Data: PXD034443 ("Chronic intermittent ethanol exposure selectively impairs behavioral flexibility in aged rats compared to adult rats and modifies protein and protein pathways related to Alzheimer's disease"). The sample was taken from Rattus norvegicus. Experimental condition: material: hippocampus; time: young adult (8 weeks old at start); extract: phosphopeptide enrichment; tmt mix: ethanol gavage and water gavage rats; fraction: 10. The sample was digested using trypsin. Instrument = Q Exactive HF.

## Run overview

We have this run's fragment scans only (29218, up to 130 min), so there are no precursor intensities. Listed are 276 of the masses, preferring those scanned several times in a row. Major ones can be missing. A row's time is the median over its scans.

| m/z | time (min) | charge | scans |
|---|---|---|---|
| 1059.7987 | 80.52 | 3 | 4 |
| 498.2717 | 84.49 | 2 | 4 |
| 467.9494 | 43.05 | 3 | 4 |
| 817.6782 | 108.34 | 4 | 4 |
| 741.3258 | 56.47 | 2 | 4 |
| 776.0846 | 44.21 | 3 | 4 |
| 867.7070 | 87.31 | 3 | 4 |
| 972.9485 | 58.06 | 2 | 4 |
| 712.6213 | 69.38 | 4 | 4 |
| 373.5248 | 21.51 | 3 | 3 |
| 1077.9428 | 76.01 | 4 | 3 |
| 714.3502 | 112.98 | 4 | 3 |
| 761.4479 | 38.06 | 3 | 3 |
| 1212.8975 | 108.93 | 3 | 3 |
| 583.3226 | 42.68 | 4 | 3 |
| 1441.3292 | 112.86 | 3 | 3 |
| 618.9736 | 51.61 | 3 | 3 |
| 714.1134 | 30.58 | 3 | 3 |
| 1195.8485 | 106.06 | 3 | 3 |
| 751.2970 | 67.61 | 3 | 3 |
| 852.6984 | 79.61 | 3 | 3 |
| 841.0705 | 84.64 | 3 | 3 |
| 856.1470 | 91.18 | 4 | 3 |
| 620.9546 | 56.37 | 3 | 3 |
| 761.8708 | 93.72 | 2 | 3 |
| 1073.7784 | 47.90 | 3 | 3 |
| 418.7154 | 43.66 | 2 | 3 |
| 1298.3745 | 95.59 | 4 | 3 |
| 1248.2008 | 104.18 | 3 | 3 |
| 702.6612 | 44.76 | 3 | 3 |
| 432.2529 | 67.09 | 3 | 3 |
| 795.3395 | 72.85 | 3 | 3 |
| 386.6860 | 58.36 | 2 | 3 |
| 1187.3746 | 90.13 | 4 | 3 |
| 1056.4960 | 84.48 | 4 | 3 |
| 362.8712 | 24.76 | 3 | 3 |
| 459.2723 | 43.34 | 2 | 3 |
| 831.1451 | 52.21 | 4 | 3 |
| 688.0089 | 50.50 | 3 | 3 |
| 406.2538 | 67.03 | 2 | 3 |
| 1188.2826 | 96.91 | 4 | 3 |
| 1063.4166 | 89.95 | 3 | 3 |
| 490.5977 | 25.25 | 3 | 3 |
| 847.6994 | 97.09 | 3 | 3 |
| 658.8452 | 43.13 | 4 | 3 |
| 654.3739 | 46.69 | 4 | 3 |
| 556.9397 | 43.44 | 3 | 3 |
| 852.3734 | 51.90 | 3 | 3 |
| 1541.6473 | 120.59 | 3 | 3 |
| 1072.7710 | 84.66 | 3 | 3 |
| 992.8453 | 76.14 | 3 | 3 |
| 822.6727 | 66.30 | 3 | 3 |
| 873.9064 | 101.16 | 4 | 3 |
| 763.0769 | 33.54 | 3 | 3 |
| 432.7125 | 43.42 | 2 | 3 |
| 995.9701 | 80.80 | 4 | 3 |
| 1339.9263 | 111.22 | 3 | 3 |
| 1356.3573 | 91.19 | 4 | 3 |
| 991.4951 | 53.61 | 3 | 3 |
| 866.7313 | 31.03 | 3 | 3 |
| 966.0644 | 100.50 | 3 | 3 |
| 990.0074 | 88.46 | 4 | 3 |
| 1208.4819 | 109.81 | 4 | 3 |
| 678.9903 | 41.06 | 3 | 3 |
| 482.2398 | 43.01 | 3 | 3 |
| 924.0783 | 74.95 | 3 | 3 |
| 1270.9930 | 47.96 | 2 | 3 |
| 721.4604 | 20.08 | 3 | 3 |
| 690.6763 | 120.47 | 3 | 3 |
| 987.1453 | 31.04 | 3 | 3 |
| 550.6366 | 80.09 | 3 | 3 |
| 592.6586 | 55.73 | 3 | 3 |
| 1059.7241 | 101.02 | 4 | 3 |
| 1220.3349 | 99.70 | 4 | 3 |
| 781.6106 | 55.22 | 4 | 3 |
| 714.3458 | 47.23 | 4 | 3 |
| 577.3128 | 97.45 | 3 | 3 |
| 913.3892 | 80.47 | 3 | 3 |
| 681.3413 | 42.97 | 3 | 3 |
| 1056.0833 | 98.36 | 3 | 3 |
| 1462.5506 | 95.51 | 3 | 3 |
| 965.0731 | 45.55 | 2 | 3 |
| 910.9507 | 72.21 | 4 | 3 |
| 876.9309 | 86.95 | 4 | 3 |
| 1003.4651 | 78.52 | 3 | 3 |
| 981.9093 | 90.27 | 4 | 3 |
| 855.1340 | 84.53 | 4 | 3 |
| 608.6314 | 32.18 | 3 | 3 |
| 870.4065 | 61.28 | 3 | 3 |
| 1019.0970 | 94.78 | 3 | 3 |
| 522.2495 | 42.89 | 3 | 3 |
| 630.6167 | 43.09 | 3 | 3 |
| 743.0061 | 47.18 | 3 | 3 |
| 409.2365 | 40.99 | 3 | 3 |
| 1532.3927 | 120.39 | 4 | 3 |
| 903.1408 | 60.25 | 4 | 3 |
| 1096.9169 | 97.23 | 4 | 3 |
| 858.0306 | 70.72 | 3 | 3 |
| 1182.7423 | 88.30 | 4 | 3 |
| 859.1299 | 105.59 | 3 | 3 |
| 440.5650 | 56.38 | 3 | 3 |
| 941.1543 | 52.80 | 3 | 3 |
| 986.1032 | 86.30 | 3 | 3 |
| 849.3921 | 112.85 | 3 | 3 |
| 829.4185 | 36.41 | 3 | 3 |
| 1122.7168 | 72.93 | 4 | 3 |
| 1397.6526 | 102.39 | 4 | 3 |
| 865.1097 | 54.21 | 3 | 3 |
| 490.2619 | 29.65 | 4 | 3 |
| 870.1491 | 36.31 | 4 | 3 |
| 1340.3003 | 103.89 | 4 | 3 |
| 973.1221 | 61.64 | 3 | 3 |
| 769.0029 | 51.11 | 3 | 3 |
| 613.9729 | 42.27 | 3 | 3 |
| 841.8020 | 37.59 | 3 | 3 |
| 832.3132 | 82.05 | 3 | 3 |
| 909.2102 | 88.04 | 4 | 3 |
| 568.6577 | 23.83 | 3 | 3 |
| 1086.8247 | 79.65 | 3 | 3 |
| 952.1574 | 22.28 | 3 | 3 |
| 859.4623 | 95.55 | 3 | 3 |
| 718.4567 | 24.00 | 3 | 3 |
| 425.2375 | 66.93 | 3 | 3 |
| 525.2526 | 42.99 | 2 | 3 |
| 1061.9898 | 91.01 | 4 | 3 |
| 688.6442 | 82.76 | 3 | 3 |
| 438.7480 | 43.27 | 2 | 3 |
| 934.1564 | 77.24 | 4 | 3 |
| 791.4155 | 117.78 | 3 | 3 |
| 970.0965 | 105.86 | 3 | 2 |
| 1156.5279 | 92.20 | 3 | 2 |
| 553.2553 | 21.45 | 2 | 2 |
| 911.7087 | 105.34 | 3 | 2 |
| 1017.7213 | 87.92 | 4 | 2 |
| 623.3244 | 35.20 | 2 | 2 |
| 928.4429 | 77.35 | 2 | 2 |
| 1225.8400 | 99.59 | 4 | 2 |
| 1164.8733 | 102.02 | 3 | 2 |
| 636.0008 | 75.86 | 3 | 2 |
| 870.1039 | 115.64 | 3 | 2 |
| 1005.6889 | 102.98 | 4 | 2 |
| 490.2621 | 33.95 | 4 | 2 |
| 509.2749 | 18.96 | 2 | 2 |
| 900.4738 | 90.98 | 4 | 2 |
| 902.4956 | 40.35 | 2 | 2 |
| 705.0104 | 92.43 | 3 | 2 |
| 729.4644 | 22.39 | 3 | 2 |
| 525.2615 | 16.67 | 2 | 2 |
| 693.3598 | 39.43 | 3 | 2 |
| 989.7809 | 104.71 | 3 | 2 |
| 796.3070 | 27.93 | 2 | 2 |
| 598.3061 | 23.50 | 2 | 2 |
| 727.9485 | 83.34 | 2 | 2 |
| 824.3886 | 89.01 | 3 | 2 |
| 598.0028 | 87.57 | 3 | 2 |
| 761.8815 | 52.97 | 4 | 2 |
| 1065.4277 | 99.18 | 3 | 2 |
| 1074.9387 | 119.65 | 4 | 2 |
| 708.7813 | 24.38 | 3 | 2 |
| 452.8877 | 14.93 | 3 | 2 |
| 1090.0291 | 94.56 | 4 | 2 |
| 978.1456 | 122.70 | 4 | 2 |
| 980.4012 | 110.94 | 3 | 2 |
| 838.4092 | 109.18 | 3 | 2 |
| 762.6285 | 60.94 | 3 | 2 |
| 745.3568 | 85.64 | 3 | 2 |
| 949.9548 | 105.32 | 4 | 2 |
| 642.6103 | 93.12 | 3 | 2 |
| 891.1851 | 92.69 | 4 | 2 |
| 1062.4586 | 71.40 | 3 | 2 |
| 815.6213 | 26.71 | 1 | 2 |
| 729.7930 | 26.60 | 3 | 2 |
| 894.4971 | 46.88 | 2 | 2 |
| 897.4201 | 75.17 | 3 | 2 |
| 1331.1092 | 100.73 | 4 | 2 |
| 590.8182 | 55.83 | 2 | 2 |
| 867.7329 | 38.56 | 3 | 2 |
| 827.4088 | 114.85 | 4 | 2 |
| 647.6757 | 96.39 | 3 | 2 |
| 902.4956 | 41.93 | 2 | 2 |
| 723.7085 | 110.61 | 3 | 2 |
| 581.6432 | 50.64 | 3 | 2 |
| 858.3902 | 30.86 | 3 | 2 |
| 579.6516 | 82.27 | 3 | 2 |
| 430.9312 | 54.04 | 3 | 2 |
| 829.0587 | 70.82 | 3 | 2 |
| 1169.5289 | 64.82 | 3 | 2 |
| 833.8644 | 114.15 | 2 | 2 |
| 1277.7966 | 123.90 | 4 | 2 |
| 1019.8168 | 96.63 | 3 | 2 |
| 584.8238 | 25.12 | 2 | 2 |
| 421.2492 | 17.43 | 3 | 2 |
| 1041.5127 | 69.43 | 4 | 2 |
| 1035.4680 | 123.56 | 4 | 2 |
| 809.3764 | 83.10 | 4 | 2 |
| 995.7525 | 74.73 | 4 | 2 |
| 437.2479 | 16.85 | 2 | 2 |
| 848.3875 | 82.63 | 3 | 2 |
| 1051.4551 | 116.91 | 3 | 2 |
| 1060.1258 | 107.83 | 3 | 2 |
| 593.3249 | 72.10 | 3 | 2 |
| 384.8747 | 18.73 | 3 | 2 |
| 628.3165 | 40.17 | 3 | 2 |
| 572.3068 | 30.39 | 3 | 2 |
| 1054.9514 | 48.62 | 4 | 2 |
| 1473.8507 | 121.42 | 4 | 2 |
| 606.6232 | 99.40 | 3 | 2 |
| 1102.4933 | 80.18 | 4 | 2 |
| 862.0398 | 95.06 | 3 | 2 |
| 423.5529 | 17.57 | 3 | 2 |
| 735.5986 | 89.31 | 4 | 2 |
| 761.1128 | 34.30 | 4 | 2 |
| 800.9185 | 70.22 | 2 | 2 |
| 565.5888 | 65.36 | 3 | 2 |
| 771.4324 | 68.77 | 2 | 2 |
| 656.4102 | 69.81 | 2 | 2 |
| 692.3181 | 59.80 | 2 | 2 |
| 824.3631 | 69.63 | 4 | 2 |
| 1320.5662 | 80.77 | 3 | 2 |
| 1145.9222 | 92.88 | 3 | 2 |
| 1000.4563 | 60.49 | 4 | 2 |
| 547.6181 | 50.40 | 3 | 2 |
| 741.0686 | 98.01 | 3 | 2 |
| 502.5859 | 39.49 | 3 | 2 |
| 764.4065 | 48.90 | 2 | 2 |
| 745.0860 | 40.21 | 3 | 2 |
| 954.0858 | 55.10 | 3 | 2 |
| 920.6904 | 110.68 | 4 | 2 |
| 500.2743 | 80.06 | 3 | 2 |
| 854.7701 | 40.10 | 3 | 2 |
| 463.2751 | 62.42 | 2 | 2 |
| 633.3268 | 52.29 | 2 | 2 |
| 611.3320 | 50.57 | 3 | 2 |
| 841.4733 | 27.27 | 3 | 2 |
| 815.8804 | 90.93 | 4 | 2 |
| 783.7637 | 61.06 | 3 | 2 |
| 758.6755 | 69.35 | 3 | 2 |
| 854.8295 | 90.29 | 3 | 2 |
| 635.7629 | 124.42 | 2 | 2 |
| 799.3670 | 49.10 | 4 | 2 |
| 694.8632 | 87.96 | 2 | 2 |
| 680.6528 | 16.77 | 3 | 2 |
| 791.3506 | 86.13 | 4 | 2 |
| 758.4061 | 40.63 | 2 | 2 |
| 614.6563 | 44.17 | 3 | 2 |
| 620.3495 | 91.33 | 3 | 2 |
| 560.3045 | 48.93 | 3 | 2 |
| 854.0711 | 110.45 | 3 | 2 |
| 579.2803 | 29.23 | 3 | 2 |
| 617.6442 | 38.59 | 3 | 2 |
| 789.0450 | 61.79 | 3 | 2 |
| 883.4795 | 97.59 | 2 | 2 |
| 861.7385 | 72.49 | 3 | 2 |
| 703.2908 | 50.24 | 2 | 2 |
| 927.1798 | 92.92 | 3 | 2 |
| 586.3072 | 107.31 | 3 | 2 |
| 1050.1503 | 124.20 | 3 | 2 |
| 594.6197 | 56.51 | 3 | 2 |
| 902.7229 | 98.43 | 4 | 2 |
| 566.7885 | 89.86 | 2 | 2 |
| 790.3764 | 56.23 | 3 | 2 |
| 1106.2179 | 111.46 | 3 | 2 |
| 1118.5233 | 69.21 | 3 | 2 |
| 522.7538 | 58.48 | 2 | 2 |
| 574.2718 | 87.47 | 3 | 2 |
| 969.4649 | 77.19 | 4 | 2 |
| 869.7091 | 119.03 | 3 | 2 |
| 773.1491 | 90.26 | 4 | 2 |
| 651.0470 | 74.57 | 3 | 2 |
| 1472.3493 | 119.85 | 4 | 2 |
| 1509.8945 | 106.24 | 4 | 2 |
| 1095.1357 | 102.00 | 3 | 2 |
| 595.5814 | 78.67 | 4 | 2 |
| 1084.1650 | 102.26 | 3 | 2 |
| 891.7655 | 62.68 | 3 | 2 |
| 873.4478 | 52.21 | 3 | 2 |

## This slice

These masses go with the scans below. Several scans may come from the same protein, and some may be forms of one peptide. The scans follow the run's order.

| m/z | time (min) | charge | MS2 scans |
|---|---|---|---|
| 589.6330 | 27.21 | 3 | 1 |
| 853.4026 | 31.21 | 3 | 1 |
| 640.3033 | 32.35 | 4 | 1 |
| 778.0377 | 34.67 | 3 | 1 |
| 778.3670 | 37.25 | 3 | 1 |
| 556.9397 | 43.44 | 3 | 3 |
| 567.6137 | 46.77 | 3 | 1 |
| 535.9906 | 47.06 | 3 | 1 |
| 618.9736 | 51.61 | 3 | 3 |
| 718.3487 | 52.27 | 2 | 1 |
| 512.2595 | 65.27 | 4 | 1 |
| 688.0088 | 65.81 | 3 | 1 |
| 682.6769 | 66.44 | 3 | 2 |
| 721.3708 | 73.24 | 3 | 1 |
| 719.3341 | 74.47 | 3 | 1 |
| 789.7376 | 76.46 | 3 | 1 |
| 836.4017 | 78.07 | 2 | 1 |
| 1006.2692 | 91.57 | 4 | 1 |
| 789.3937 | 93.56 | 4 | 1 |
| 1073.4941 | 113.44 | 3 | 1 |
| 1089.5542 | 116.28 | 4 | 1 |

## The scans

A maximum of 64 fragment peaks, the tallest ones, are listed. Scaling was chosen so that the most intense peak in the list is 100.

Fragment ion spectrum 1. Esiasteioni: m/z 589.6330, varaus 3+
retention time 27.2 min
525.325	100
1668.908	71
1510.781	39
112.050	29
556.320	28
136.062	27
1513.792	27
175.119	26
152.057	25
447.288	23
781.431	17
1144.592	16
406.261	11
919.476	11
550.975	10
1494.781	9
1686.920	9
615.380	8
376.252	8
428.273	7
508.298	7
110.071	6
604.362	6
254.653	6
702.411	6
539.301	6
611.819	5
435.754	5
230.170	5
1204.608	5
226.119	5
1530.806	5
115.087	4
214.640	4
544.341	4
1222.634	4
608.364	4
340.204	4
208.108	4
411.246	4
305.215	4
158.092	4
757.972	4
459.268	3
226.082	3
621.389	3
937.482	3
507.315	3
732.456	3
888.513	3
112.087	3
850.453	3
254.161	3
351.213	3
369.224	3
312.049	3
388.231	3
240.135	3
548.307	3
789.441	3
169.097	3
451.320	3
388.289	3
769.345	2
Leading candidate: [+304.2071]-AAPASSSNAT[+79.9663]PPRR
Probability correct: 0.99
Fragment matches:
ion	m/z
y4+	525.325
y1+	175.119
b2+	447.288
b10-H3PO4+	1144.592
b4+	615.380
b1+	376.252
y3+	428.273
y4-NH3+	508.298
y4-NH3++	254.653
b5+	702.411
y12-H3PO4++	611.819
y3++	214.640
b3+	544.341
y12-H3PO4+	1222.634
y5-H3PO4+	608.364
y6-H3PO4++	340.204
y3-NH3+	411.246
tag ion	305.215
y1-NH3+	158.092
y4-H2O+	507.315
R-NH3 immonium	112.087
PPR internal	351.213
APA internal	240.135
b6+	789.441

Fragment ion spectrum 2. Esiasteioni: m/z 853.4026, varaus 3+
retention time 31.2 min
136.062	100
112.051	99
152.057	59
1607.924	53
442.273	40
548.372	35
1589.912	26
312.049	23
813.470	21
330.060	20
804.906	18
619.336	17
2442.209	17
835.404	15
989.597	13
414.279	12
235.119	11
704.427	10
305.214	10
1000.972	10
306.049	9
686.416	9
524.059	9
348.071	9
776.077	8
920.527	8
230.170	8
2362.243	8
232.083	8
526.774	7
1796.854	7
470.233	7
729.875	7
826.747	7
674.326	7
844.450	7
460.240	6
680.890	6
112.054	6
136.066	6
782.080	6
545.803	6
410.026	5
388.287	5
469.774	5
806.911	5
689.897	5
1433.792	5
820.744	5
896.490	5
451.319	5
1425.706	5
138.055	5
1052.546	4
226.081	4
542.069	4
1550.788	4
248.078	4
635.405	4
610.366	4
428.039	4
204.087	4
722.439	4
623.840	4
Leading candidate: [+304.2071]-HPASAQSS[+79.9663]PSST[+79.9663]PHSSPK[+304.2071]
Probability correct: 0.25
Could also be: [+304.2071]-HPASAQSS[+79.9663]PSSTPHS[+79.9663]SPK[+304.2071] (prob. 0.15); [+304.2071]-HPASAQSS[+79.9663]PSS[+79.9663]TPHSSPK[+304.2071] (prob. 0.10); [+304.2071]-HPASAQS[+79.9663]SPSST[+79.9663]PHSSPK[+304.2071] (prob. 0.05)
Fragment matches (top candidate):
ion	m/z
b1+	442.273
y2+	548.372
a1+	414.279
y4-H2O+	704.427
tag ion	305.214
b8-H3PO4++	526.774
y6-H2O++	469.774
parent-H3PO4+++	820.744
b6+	896.490
y1+	451.319
b8-H3PO4+	1052.546
y3+	635.405
b3+	610.366
y4+	722.439

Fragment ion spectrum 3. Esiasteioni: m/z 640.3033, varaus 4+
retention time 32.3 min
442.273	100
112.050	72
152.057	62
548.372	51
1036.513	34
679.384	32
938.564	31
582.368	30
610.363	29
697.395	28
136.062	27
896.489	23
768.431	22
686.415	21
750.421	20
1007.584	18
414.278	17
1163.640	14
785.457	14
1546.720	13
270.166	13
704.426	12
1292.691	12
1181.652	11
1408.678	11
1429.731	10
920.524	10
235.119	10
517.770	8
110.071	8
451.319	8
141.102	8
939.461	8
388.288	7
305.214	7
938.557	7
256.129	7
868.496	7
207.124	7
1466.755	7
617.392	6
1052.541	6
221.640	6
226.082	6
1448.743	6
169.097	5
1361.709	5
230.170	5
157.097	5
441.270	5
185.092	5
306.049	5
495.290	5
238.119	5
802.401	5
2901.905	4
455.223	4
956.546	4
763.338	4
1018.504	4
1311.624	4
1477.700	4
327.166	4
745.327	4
Leading candidate: [+304.2071]-HPASAQSS[+79.9663]PSSTPHSS[+79.9663]PK[+304.2071]
Probability correct: 0.75
Could also be: [+304.2071]-HPASAQS[+79.9663]SPSSTPHSS[+79.9663]PK[+304.2071] (prob. 0.10); [+304.2071]-HPASAQSS[+79.9663]PSSTPHS[+79.9663]SPK[+304.2071] (prob. 0.05)
Fragment matches (top candidate):
ion	m/z
b1+	442.273
y2+	548.372
y6+	1036.513
b4-H2O+	679.384
a3+	582.368
b3+	610.363
b4+	697.395
b6+	896.489
b5+	768.431
b5-H2O+	750.421
a1+	414.278
b2++	270.166
y4-H3PO4+	704.426
y10+	1408.678
PH internal	235.119
H immonium	110.071
y1+	451.319
PA-CO internal	141.102
y5+	939.461
tag ion	305.214
PAS internal	256.129
a6+	868.496
PH-CO internal	207.124
y3-H3PO4+	617.392
b8-H3PO4+	1052.541
b1++	221.640
PA internal	169.097
PS-CO internal	157.097
PS internal	185.092
PAS-H2O internal	238.119
y4+	802.401
PASAQ internal	455.223
y6-H2O+	1018.504
y9+	1311.624
y11-H3PO4+	1477.700
PASA internal	327.166

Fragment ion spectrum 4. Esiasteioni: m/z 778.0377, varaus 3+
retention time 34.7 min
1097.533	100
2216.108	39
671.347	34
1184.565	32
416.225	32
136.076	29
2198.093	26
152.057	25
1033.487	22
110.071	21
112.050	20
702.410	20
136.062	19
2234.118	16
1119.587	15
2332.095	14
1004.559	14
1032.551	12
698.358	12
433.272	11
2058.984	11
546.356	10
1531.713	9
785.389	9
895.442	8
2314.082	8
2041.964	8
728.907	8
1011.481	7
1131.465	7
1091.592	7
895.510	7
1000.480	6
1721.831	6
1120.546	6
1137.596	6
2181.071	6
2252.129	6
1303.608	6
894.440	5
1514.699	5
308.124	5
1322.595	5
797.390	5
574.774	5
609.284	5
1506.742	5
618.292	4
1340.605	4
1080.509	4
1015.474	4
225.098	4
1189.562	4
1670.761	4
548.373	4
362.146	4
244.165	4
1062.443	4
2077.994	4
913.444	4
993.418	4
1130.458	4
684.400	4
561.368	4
Leading candidate: [+304.2071]-QLSS[+79.9663]PNHSPSQSPNQSPR
Probability correct: 0.75
Could also be: [+304.2071]-QLS[+79.9663]SPNHSPSQSPNQSPR (prob. 0.25)
Fragment matches (top candidate):
ion	m/z
y10+	1097.533
y11+	1184.565
H immonium	110.071
b4-H3PO4+	702.410
parent+	2332.095
y6+	698.358
b1+	433.272
b2+	546.356
y7+	785.389
y8-H2O+	895.442
b6+	1011.481
y9+	1000.480
b8-H3PO4+	1137.596
y12-H2O+	1303.608
y14-H2O+	1514.699
b7++	574.774
b8-H2O++	609.284
b8++	618.292
y10-NH3+	1080.509
y8+	913.444

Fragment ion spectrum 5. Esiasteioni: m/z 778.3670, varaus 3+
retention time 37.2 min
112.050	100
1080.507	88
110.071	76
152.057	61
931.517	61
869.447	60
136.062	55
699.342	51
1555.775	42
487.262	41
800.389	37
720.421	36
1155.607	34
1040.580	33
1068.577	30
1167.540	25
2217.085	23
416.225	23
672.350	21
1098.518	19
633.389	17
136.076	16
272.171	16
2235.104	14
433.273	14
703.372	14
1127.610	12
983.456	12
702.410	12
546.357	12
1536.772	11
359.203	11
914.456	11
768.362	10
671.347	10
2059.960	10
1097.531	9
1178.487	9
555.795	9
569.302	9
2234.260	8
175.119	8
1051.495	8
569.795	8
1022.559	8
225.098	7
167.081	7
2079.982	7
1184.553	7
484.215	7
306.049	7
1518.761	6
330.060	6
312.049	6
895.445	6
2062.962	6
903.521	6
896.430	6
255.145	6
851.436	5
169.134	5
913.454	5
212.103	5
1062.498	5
Leading candidate: [+304.2071]-QLSSPNHSPS[+79.9663]QSPN[+0.9840]QSPR
Probability correct: 0.90
Fragment matches:
ion	m/z
y10-H3PO4+	1080.507
H immonium	110.071
b6+	931.517
y6+	699.342
y4+	487.262
b4+	720.421
b8+	1155.607
a7+	1040.580
b7+	1068.577
y11-H3PO4+	1167.540
b3+	633.389
y2+	272.171
b1+	433.273
a8+	1127.610
y9-H3PO4+	983.456
b4-H2O+	702.410
b2+	546.357
b12-H3PO4+	1536.772
y3+	359.203
y7-H2O+	768.362
y10+	1178.487
b8-H2O++	569.302
y1+	175.119
b8-NH3++	569.795
HS internal	225.098
a6+	903.521
y8-H2O+	896.430
y2-NH3+	255.145
PN internal	212.103

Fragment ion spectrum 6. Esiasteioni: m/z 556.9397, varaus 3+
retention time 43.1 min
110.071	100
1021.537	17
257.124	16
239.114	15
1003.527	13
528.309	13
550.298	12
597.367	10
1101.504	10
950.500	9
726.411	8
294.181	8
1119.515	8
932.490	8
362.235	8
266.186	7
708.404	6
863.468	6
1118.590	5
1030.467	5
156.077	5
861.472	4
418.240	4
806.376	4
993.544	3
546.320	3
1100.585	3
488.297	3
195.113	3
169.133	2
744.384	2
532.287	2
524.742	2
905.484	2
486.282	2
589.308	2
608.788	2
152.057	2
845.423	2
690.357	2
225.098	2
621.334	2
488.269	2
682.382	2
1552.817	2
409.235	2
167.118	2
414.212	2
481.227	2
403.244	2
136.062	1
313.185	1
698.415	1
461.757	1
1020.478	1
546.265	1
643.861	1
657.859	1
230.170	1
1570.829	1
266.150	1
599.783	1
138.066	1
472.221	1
Leading candidate: [+304.2071]-GPS[+79.9663]PTHSAPPVHT
Probability correct: 0.90
Could also be: [+304.2071]-GPSPT[+79.9663]HSAPPVHT (prob. 0.10)
Fragment matches (top candidate):
ion	m/z
H immonium	110.071
b8-H3PO4+	1021.537
y2+	257.124
y2-H2O+	239.114
b3-H3PO4+	528.309
y5+	550.298
b8-H2O+	1101.504
b7-H3PO4+	950.500
b5-H3PO4+	726.411
PPV internal	294.181
b8+	1119.515
b1+	362.235
b6-H3PO4+	863.468
b9-H3PO4+	1118.590
b7-H2O+	1030.467
b5-H2O+	806.376
PP internal	195.113
y5-H2O+	532.287
b7++	524.742
b9++	608.788
y8+	845.423
y7-H2O+	690.357
HS internal	225.098
y6+	621.334
PP-CO internal	167.118
y8-H2O++	414.212
b6++	481.227
b11-H3PO4++	657.859
APP internal	266.150
b9-H2O++	599.783
b6-H2O++	472.221

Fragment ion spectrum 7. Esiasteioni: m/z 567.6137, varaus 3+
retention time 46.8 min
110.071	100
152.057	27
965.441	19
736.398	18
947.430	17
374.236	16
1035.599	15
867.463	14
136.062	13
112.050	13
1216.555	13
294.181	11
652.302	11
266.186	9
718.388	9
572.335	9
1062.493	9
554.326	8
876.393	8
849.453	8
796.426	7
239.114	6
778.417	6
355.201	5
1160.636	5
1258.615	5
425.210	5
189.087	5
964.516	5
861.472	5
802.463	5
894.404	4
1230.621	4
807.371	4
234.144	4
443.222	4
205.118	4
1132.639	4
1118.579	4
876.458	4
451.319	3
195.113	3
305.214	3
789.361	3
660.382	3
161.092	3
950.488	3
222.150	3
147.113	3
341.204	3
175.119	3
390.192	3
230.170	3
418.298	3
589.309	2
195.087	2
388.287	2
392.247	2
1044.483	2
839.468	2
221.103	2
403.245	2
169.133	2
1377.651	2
Leading candidate: [+304.2071]-S[+79.9663]PTHSAPPVHTSV
Probability correct: 0.75
Could also be: [+304.2071]-SPT[+79.9663]HSAPPVHTSV (prob. 0.20)
Fragment matches (top candidate):
ion	m/z
H immonium	110.071
b6+	965.441
y7+	736.398
b6-H2O+	947.430
b6-H3PO4+	867.463
PPV internal	294.181
b3-H2O+	652.302
y7-H2O+	718.388
b3-H3PO4+	572.335
b7+	1062.493
b5-H2O+	876.393
b5-H3PO4+	796.426
TH internal	239.114
b4-H3PO4++	355.201
b9-H3PO4+	1160.636
b9+	1258.615
y4-H2O+	425.210
TS internal	189.087
b7-H3PO4+	964.516
b5+	894.404
a9+	1230.621
b4+	807.371
y4+	443.222
y2+	205.118
y9-H2O+	876.458
PP internal	195.113
tag ion	305.214
b4-H2O+	789.361
TS-CO internal	161.092
b7-H2O+	1044.483
TH-H2O internal	221.103
b10-H2O+	1377.651

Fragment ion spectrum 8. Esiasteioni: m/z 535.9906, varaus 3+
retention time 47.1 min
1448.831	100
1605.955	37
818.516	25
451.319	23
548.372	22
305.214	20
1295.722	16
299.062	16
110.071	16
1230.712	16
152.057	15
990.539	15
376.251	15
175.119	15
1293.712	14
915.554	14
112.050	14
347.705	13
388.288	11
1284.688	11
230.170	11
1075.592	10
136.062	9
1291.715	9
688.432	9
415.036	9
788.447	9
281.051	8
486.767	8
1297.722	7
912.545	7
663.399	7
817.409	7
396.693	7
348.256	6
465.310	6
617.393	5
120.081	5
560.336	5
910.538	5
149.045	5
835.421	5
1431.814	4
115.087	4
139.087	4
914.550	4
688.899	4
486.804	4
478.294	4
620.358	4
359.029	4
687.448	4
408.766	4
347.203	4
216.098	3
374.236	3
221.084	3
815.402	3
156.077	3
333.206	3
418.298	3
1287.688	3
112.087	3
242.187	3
Leading candidate: [+304.2071]-APSIDNPK[+304.2071]R
Probability correct: 0.90
Fragment matches:
ion	m/z
parent+	1605.955
y4+	818.516
tag ion	305.214
y8+	1230.712
b1+	376.251
y1+	175.119
b5+	788.447
a1+	348.256
b3+	560.336
y3-NH3+	687.448
R-NH3 immonium	112.087

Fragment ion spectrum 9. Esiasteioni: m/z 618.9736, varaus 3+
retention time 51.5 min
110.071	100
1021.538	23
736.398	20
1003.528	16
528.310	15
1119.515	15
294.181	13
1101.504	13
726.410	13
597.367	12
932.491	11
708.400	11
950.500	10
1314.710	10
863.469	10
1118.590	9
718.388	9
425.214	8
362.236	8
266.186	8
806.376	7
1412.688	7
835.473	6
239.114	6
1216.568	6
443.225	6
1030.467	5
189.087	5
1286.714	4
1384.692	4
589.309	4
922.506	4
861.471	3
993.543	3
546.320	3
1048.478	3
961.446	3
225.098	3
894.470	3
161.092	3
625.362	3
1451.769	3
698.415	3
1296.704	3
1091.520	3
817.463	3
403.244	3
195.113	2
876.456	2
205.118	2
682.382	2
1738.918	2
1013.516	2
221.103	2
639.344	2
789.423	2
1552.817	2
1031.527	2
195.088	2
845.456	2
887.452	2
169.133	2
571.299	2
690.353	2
Relative to scan 6, the neutral mass is about 186.10 Da heavier. Shared peaks include that scan's b1+ and b8+. Moved by the same mass: that scan's y2+ to 443.225 (y4+ here), y5+ to 736.398 (y7+ here), y8+ to 1031.527 (y10+ here).
Leading candidate: [+304.2071]-GPS[+79.9663]PTHSAPPVHTSV
Probability correct: 0.95
Fragment matches:
ion	m/z
H immonium	110.071
b8-H3PO4+	1021.538
y7+	736.398
b3-H3PO4+	528.310
b8+	1119.515
PPV internal	294.181
b8-H2O+	1101.504
b5-H3PO4+	726.410
b7-H3PO4+	950.500
b11-H3PO4+	1314.710
b6-H3PO4+	863.469
b9-H3PO4+	1118.590
y7-H2O+	718.388
y4-H2O+	425.214
b1+	362.236
b5-H2O+	806.376
b11+	1412.688
TH internal	239.114
b9+	1216.568
y4+	443.225
b7-H2O+	1030.467
TS internal	189.087
a11+	1384.692
b7+	1048.478
b6+	961.446
HS internal	225.098
y9+	894.470
TS-CO internal	161.092
b4-H3PO4+	625.362
b12-H3PO4+	1451.769
a8+	1091.520
PP internal	195.113
y9-H2O+	876.456
y2+	205.118
y10-H2O+	1013.516
TH-H2O internal	221.103
y6+	639.344
y8-H2O+	789.423
b13-H3PO4+	1552.817
y10+	1031.527

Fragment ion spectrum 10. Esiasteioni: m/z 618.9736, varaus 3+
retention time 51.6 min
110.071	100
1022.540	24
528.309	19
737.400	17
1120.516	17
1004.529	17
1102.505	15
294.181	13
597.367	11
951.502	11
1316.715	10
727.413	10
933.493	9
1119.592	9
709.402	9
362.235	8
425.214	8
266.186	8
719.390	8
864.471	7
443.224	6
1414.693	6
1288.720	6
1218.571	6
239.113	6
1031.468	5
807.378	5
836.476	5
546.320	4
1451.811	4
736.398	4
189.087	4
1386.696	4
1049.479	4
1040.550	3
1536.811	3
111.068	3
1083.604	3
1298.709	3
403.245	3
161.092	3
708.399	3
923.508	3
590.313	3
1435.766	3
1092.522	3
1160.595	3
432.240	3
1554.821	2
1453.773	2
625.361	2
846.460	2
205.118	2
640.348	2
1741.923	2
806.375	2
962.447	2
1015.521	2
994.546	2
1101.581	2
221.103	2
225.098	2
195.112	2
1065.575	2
The same precursor as scan 9 and at about the same time. Recurring here: that scan's b1+, y2+, y4+ and y7+.
Leading candidate: [+304.2071]-GPS[+79.9663]PTHSAPPVHTSV
Probability correct: 0.55
Could also be: [+304.2071]-GPSPT[+79.9663]HSAPPVHTSV (prob. 0.25); [+304.2071]-GPSPTHS[+79.9663]APPVHTSV (prob. 0.15)
Fragment matches (top candidate):
ion	m/z
H immonium	110.071
b3-H3PO4+	528.309
PPV internal	294.181
b1+	362.235
y4-H2O+	425.214
y4+	443.224
y7+	736.398
b6-H3PO4++	432.240
b4-H3PO4+	625.361
y2+	205.118
b5-H2O+	806.375

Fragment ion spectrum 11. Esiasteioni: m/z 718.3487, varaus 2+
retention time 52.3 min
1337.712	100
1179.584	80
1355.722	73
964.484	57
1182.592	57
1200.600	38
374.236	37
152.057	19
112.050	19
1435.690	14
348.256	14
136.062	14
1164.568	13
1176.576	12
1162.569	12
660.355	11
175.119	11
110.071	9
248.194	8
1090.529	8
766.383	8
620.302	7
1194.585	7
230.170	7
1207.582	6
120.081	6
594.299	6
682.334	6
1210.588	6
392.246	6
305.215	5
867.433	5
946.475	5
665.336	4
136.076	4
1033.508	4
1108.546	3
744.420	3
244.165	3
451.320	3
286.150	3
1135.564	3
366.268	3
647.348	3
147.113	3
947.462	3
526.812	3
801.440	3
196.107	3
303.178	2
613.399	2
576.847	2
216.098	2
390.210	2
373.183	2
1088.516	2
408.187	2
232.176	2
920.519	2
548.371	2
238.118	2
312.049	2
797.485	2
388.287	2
Leading candidate: [+304.2071]-S[+79.9663]PTTAGFSQR
Probability correct: 0.99
Fragment matches:
ion	m/z
y9+	964.484
parent+	1435.690
y1+	175.119
y7+	766.383
F immonium	120.081
y5+	594.299
tag ion	305.215
y8+	867.433
y9-H2O+	946.475
y6+	665.336
b5-H3PO4+	744.420
y2-NH3+	286.150
y9-NH3+	947.462
b6-H3PO4+	801.440
y2+	303.178
y3+	390.210
y3-NH3+	373.183

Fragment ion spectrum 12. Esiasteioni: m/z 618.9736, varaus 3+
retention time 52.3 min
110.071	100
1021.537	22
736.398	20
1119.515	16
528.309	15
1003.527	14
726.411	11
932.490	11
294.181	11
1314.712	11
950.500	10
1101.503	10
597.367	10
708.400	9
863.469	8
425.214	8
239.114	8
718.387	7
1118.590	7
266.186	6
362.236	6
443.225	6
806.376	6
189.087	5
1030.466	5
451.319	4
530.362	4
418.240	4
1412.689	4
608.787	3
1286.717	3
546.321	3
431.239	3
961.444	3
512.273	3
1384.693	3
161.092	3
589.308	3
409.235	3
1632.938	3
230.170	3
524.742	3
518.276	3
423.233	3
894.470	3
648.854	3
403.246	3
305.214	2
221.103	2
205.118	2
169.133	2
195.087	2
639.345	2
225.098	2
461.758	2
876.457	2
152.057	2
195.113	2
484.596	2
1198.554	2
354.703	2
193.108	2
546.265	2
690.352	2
The same precursor as scan 9. The peaks in common include that scan's b6+, b8+, b11+, y2+, y4+, y6+, y7+ and y9+.
Leading candidate: [+304.2071]-GPS[+79.9663]PTHSAPPVHTSV
Probability correct: 0.85
Could also be: [+304.2071]-GPSPT[+79.9663]HSAPPVHTSV (prob. 0.15)
Fragment matches (top candidate):
ion	m/z
H immonium	110.071
b8-H3PO4+	1021.537
y7+	736.398
b8+	1119.515
b3-H3PO4+	528.309
b5-H3PO4+	726.411
PPV internal	294.181
b11-H3PO4+	1314.712
b7-H3PO4+	950.500
b8-H2O+	1101.503
b6-H3PO4+	863.469
y4-H2O+	425.214
TH internal	239.114
y7-H2O+	718.387
b9-H3PO4+	1118.590
b1+	362.236
y4+	443.225
b5-H2O+	806.376
TS internal	189.087
b7-H2O+	1030.466
b11+	1412.689
b9++	608.787
PPVH internal	431.239
b6+	961.444
a11+	1384.693
TS-CO internal	161.092
b7++	524.742
y9+	894.470
tag ion	305.214
TH-H2O internal	221.103
y2+	205.118
y6+	639.345
HS internal	225.098
y9-H2O+	876.457
PP internal	195.113
b9-H2O+	1198.554

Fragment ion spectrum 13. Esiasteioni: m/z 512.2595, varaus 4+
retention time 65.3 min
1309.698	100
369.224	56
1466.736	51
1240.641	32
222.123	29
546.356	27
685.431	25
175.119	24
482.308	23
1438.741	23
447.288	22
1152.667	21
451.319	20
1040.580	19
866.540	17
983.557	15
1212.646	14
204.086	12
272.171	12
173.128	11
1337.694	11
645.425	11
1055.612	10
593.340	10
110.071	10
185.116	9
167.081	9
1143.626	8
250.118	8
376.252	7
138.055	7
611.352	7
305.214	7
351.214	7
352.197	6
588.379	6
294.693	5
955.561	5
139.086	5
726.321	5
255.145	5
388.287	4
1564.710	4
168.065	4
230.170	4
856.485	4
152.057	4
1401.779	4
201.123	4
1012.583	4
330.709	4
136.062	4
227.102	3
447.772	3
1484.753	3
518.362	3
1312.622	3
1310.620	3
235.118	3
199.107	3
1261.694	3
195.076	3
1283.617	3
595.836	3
Leading candidate: [+304.2071]-AQRPPEGMS[+79.9663]PELPPR
Probability correct: 0.99
Fragment matches:
ion	m/z
y3+	369.224
b11-H3PO4+	1466.736
b9-H3PO4+	1240.641
y1+	175.119
y4+	482.308
b7+	1040.580
b6+	983.557
y2+	272.171
b10-H3PO4+	1337.694
y5-H2O+	593.340
y3++	185.116
b1+	376.252
y5+	611.352
tag ion	305.214
y3-H2O+	351.214
y3-NH3+	352.197
a6+	955.561
y2-NH3+	255.145
b11+	1564.710
a7+	1012.583
b3++	330.709

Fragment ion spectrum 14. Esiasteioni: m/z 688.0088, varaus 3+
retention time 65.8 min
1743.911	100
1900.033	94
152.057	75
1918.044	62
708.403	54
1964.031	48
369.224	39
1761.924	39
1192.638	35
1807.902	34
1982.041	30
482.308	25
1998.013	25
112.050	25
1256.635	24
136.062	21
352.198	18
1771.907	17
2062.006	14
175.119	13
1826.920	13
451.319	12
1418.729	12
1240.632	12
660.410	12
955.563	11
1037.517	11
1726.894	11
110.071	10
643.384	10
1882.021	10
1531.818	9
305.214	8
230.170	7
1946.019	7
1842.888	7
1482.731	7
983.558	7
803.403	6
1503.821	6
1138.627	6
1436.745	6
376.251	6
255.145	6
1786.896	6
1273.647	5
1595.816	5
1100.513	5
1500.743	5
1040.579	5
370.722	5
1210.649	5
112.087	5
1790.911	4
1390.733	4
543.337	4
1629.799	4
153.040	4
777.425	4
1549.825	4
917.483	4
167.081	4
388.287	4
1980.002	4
Against scan 13, the neutral mass is about 16.00 Da heavier. The peaks in common include that scan's b1+, b6+, b7+, y1+, y3+ and y4+.
Leading candidate: [+304.2071]-AQRPPEGM[+15.9949]S[+79.9663]PELPPR
Probability correct: 0.99
Fragment matches:
ion	m/z
y6+	708.403
y3+	369.224
y4+	482.308
b9-H3PO4+	1256.635
y3-NH3+	352.198
parent+	2062.006
y1+	175.119
b3+	660.410
a6+	955.563
b3-NH3+	643.384
tag ion	305.214
b11-H3PO4+	1482.731
b6+	983.558
b1+	376.251
y2-NH3+	255.145
b12-H3PO4+	1595.816
b7+	1040.579
b4-NH3++	370.722
R-NH3 immonium	112.087
b12-CH4SO+	1629.799
y7-H3PO4+	777.425

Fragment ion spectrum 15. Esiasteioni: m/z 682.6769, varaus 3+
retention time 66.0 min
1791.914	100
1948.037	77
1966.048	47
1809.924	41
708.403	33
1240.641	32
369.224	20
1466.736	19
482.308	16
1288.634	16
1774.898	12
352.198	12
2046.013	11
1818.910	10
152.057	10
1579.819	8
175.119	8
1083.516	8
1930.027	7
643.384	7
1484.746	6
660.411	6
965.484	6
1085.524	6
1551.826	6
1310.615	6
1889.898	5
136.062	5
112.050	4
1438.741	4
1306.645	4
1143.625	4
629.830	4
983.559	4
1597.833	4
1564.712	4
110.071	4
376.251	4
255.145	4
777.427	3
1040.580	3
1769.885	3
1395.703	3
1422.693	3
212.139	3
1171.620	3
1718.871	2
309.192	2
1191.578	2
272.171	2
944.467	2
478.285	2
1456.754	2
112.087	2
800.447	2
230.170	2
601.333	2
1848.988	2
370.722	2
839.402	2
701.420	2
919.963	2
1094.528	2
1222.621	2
Same neutral mass as scan 13, in a different charge state. Shared peaks include scan 13's b1+, b6+, b7+, b11+, y1+, y2+, y3+ and y4+.
Leading candidate: [+304.2071]-AQRPPEGMS[+79.9663]PELPPR
Probability correct: 0.99
Fragment matches:
ion	m/z
y6+	708.403
b9-H3PO4+	1240.641
y3+	369.224
b11-H3PO4+	1466.736
y4+	482.308
y12-H3PO4+	1288.634
y3-NH3+	352.198
parent+	2046.013
b12-H3PO4+	1579.819
y1+	175.119
b3-NH3+	643.384
b3+	660.411
y9-H3PO4+	965.484
a8+	1143.625
b6+	983.559
b11+	1564.712
b1+	376.251
y2-NH3+	255.145
y7-H3PO4+	777.427
b7+	1040.580
b8+	1171.620
y11-H3PO4+	1191.578
y2+	272.171
R-NH3 immonium	112.087
b4-NH3++	370.722
b12++	839.402
y10-H3PO4+	1094.528

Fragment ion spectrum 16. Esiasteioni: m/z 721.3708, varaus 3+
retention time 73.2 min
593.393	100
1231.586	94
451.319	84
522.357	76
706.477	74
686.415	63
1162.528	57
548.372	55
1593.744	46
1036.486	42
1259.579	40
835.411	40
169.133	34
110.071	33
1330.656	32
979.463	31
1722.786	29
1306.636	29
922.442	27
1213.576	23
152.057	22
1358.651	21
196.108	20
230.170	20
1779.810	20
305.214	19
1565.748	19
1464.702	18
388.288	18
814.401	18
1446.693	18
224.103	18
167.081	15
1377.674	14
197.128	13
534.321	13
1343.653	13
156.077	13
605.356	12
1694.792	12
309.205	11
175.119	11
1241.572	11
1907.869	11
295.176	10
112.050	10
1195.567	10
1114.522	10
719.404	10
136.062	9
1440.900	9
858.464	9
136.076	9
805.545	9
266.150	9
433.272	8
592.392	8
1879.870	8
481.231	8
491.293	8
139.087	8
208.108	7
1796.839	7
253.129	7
Leading candidate: [+304.2071]-GATADDSGGGS[+79.9663]PVLAAK[+304.2071]
Probability correct: 0.99
Fragment matches:
ion	m/z
y3+	593.393
y1+	451.319
y2+	522.357
y4+	706.477
b11-H3PO4+	1162.528
b9+	1036.486
b12-H3PO4+	1259.579
b6+	835.411
PV-CO internal	169.133
b8+	979.463
b7+	922.442
b13-H3PO4+	1358.651
tag ion	305.214
PV internal	197.128
b3+	534.321
b4+	605.356
y5+	805.545
b2+	433.272

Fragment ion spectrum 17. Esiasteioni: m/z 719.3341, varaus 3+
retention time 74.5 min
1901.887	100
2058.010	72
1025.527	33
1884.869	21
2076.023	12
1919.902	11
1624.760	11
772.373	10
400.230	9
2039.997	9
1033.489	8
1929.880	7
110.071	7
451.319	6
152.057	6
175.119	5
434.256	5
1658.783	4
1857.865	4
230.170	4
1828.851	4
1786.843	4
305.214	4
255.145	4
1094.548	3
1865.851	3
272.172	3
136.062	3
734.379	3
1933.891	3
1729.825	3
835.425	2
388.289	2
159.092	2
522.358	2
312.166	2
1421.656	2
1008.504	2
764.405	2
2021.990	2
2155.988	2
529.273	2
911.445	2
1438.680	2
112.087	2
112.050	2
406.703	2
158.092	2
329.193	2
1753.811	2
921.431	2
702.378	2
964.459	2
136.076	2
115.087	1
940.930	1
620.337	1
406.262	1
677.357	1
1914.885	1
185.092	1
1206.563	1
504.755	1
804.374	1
Leading candidate: [+304.2071]-EWGGTES[+79.9663]PRGWEAGPR
Probability correct: 0.99
Fragment matches:
ion	m/z
y9+	1025.527
y15-H3PO4+	1624.760
y7+	772.373
y4+	400.230
b7-H3PO4+	1033.489
y1+	175.119
b1+	434.256
b12-H3PO4+	1658.783
b14-H3PO4+	1786.843
tag ion	305.214
y2-NH3+	255.145
y10-H3PO4+	1094.548
y2+	272.172
b4+	734.379
b13-H3PO4+	1729.825
b5+	835.425
W immonium	159.092
y3-NH3+	312.166
y9-NH3+	1008.504
parent+	2155.988
y5+	529.273
y8-NH3+	911.445
y14-H3PO4+	1438.680
R-NH3 immonium	112.087
y1-NH3+	158.092
y3+	329.193
b2+	620.337
a1+	406.262
b3+	677.357
y9-NH3++	504.755

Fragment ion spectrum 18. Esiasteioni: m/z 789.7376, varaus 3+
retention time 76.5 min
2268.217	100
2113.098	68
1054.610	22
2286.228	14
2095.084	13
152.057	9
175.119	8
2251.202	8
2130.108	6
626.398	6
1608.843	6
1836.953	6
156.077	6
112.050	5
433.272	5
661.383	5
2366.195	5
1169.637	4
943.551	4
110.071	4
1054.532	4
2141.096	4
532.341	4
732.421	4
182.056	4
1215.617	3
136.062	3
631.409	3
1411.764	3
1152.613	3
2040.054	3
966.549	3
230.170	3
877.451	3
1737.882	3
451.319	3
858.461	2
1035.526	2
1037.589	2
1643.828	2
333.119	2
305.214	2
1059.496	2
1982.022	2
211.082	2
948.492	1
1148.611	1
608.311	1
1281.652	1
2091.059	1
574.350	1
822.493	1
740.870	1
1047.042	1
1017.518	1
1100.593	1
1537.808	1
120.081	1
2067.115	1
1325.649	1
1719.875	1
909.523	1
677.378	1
Leading candidate: [+304.2071]-QVEAGS[+79.9663]LEDAGSGRPQLLR
Probability correct: 0.99
Fragment matches:
ion	m/z
y10+	1054.610
y1+	175.119
y5+	626.398
y16-H3PO4+	1608.843
y18-H3PO4+	1836.953
b1+	433.272
b3+	661.383
y11+	1169.637
b2+	532.341
b4+	732.421
b9-H3PO4+	1215.617
y13+	1411.764
y11-NH3+	1152.613
y9-NH3+	966.549
y17-H3PO4+	1737.882
b6-H3PO4+	858.461
y10-NH3+	1037.589
b14-H3PO4+	1643.828
tag ion	305.214
b17-H3PO4+	1982.022
y12-NH3+	1281.652
y7-NH3+	822.493
b8-H3PO4+	1100.593
y15-H3PO4+	1537.808
y8-NH3+	909.523

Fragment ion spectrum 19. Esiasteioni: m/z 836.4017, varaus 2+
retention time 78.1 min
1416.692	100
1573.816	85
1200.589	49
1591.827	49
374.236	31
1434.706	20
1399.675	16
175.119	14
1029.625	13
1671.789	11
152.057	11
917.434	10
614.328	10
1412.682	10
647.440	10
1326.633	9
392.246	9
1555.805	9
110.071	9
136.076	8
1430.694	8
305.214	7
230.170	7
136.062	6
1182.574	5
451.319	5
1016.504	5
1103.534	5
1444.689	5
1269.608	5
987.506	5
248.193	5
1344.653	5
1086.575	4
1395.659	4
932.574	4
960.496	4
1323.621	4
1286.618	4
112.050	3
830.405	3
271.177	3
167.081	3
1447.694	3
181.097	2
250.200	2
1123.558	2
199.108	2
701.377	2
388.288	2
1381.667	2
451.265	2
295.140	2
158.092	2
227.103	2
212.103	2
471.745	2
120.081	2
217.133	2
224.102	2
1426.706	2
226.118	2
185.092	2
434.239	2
Leading candidate: [+304.2071]-S[+79.9663]PSVSSEYYIR
Probability correct: 0.99
Fragment matches:
ion	m/z
y10+	1200.589
y1+	175.119
parent+	1671.789
y7+	917.434
y4+	614.328
Y immonium	136.076
tag ion	305.214
y10-H2O+	1182.574
y8+	1016.504
y9+	1103.534
b7-H3PO4+	960.496
b9-H3PO4+	1286.618
y6+	830.405
y2-NH3+	271.177
b8-H3PO4+	1123.558
y3+	451.265
y1-NH3+	158.092
y3-NH3+	434.239

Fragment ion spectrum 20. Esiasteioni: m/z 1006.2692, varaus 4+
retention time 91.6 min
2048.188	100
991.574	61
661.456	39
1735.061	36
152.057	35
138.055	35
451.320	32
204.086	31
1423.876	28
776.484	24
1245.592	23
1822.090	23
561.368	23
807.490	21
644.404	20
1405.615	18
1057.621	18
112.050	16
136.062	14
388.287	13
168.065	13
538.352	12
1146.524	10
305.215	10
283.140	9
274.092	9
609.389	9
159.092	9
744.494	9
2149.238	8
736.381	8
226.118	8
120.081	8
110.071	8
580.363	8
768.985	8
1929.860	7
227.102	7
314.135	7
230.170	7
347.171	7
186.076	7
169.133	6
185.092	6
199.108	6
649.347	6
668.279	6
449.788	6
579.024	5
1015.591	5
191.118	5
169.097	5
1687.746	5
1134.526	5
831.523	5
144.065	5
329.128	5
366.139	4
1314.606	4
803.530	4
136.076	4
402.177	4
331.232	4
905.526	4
Leading candidate: AFQFVETHGEVC[+57.0215]PANWTPESPTIK[+304.2071]PSPTASK[+304.2071]
Probability correct: 0.99
Fragment matches:
ion	m/z
y14+	2048.188
y7+	991.574
y11+	1735.061
y1+	451.320
y8+	1423.876
b11+	1245.592
y12+	1822.090
y5+	807.490
b12+	1405.615
y2+	538.352
b10+	1146.524
tag ion	305.215
PAN internal	283.140
y3+	609.389
W immonium	159.092
PTIK[+304.2071] internal	744.494
y15+	2149.238
F immonium	120.081
H immonium	110.071
y9++	768.985
PE internal	227.102
PES internal	314.135
b3+	347.171
SP internal	185.092
TP internal	199.108
y11+++	579.024
y14-H2O++	1015.591
a2+	191.118
PA internal	169.097
b15+	1687.746
C[+57.0215]PA internal	329.128
NWT internal	402.177

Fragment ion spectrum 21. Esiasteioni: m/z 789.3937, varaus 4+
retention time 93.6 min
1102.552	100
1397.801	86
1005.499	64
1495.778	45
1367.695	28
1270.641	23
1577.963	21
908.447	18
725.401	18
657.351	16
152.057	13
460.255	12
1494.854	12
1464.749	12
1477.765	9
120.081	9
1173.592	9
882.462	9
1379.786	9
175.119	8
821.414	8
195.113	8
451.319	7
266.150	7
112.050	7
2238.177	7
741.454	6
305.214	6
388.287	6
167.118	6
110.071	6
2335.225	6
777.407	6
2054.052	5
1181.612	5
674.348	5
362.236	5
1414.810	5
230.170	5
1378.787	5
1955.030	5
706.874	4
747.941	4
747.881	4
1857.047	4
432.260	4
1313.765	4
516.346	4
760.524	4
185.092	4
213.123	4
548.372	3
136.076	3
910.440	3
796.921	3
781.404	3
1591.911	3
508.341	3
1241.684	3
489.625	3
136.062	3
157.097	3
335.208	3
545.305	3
Leading candidate: [+304.2071]-GPES[+79.9663]PQK[+304.2071]T[+79.9663]PPPPAPPSFEEQLR
Probability correct: 0.99
Fragment matches:
ion	m/z
y9+	1102.552
y8+	1005.499
b8-H3PO4+	1495.778
y12+	1367.695
y11+	1270.641
y7+	908.447
b4-H3PO4+	657.351
PPPPA internal	460.255
y13+	1464.749
F immonium	120.081
y10+	1173.592
b6-H3PO4+	882.462
y1+	175.119
y6+	821.414
PP internal	195.113
PPA internal	266.150
tag ion	305.214
PP-CO internal	167.118
y5+	674.348
b1+	362.236
b13-H3PO4+	1955.030
b7++	706.874
PS internal	185.092
b9-H3PO4++	796.921
y14++	781.404
PS-CO internal	157.097
y4+	545.305

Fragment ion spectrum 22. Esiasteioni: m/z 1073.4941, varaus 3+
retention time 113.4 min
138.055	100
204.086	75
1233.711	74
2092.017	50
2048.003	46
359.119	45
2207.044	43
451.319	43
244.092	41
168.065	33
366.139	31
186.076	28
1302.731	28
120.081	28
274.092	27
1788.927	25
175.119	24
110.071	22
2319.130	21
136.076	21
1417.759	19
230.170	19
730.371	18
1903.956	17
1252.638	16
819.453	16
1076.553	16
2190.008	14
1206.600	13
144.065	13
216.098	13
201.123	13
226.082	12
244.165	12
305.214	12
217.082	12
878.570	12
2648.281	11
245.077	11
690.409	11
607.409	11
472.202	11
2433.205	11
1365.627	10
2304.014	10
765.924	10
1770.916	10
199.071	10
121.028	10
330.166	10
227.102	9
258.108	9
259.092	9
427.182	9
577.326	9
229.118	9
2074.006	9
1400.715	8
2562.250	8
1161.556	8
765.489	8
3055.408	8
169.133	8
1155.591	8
Leading candidate: none found

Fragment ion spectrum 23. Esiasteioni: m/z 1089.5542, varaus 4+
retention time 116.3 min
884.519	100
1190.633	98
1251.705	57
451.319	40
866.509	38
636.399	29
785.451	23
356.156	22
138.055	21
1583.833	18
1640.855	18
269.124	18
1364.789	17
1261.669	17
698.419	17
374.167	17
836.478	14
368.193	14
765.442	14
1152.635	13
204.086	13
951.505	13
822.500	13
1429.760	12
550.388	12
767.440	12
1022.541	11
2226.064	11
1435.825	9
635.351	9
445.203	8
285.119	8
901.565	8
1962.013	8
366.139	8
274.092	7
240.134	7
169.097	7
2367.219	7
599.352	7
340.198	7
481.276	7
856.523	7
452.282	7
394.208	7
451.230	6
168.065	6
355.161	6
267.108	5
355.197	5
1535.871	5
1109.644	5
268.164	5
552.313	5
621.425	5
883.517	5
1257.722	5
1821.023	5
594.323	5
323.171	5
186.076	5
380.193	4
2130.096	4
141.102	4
Leading candidate: [+304.2071]-FFVSVPGNVLATLNGSVLDS[+79.9663]PSEGPGPAAPAADAEGQK[+304.2071]
Probability correct: 0.70
Could also be: [+304.2071]-FFVSVPGNVLATLNGSVLDSPS[+79.9663]EGPGPAAPAADAEGQK[+304.2071] (prob. 0.15); [+304.2071]-FFVSVPGNVLATLNGS[+79.9663]VLDSPSEGPGPAAPAADAEGQK[+304.2071] (prob. 0.15)
Fragment matches (top candidate):
ion	m/z
b5+	884.519
y9+	1190.633
b9+	1251.705
y1+	451.319
b5-H2O+	866.509
y3+	636.399
b4+	785.451
y14+	1583.833
y15+	1640.855
PGN internal	269.124
b10+	1364.789
y10+	1261.669
b3+	698.419
y5+	836.478
VPGN internal	368.193
y4+	765.442
b8+	1152.635
y6+	951.505
y12+	1429.760
b4-H2O+	767.440
y7+	1022.541
b11+	1435.825
PAA internal	240.134
PA internal	169.097
b2+	599.352
PGNVL internal	481.276
a5+	856.523
b1+	452.282
PGPAA internal	394.208
PAAD internal	355.161
PGNVLA internal	552.313
b15+	1821.023
PGPA internal	323.171
PA-CO internal	141.102

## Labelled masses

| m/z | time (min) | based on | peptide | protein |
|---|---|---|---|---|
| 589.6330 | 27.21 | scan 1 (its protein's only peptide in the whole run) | [+304.2071]-AAPASSSNAT[+79.9663]PPRR | RCG42745 (A6K191) (rests on one peptide) |
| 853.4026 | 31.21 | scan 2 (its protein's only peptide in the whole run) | [+304.2071]-HPASAQSS[+79.9663]PSST[+79.9663]PHSSPK[+304.2071] (only a guess) | P33monox, if the peptide is right (rests on one peptide) |
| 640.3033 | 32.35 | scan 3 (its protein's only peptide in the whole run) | [+304.2071]-HPASAQSS[+79.9663]PSSTPHSS[+79.9663]PK[+304.2071] (site uncertain) | P33monox (rests on one peptide) |
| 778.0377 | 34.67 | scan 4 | [+304.2071]-QLSS[+79.9663]PNHSPSQSPNQSPR (site uncertain) | Fmn2 |
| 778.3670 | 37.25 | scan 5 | [+304.2071]-QLSSPNHSPS[+79.9663]QSPN[+0.9840]QSPR | Fmn2 |
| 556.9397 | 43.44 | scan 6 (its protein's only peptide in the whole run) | [+304.2071]-GPS[+79.9663]PTHSAPPVHT (site uncertain) | Mtmr1 (rests on one peptide) |
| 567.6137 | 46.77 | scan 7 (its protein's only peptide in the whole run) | [+304.2071]-S[+79.9663]PTHSAPPVHTSV (site uncertain) | Mtmr1 (rests on one peptide) |
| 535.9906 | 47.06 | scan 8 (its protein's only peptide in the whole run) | [+304.2071]-APSIDNPK[+304.2071]R | Plxna1 (rests on one peptide) |
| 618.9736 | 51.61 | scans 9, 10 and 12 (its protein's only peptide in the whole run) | [+304.2071]-GPS[+79.9663]PTHSAPPVHTSV | Mtmr1 (rests on one peptide) |
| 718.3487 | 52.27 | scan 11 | [+304.2071]-S[+79.9663]PTTAGFSQR | Mapk8ip3 |
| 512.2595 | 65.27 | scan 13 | [+304.2071]-AQRPPEGMS[+79.9663]PELPPR | non-specific serine/threonine protein kinase (A6JB87) |
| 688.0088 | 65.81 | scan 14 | [+304.2071]-AQRPPEGM[+15.9949]S[+79.9663]PELPPR | non-specific serine/threonine protein kinase (A6JB87) |
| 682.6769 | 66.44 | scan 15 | [+304.2071]-AQRPPEGMS[+79.9663]PELPPR | non-specific serine/threonine protein kinase (A6JB87) |
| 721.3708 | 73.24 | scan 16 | [+304.2071]-GATADDSGGGS[+79.9663]PVLAAK[+304.2071] | Fmn2 |
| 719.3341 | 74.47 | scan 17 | [+304.2071]-EWGGTES[+79.9663]PRGWEAGPR | non-specific serine/threonine protein kinase (A6JB87) |
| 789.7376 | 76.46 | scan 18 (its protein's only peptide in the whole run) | [+304.2071]-QVEAGS[+79.9663]LEDAGSGRPQLLR | Kank4 (rests on one peptide) |
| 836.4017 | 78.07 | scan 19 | [+304.2071]-S[+79.9663]PSVSSEYYIR | non-specific serine/threonine protein kinase (A6JB87) |
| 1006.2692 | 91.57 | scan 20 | AFQFVETHGEVC[+57.0215]PANWTPESPTIK[+304.2071]PSPTASK[+304.2071] | Prdx3 |
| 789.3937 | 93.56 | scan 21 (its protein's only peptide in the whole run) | [+304.2071]-GPES[+79.9663]PQK[+304.2071]T[+79.9663]PPPPAPPSFEEQLR | Ankrd13d (rests on one peptide) |
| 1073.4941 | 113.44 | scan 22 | unknown | - |
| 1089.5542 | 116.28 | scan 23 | [+304.2071]-FFVSVPGNVLATLNGSVLDS[+79.9663]PSEGPGPAAPAADAEGQK[+304.2071] (site uncertain) | Mapk8ip3 |

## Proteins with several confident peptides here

- Scans 4, 5 and 16: 2 peptides of Formin 2 (Fmn2, A0A8I6AUE2). These scans cover residues 409-426 and 490-506 of its 1592 residues.
- Scans 6, 7, 9, 10 and 12: 3 peptides of phosphatidylinositol-3,5-bisphosphate 3-phosphatase (Mtmr1, A0A8I5Y1D5). These scans cover residues 675-689 of its 689 residues.
- Scans 11 and 23: 2 peptides of C-Jun-amino-terminal kinase-interacting protein 3 (Mapk8ip3, E9PSK7). These scans cover residues 588-597 and 1227-1264 of its 1322 residues.
- Scans 13, 14, 15, 17 and 19: 3 peptides of non-specific serine/threonine protein kinase (rCG_54042, A6JB87). These scans cover residues 198-212, 505-515 and 945-960 of its 1234 residues.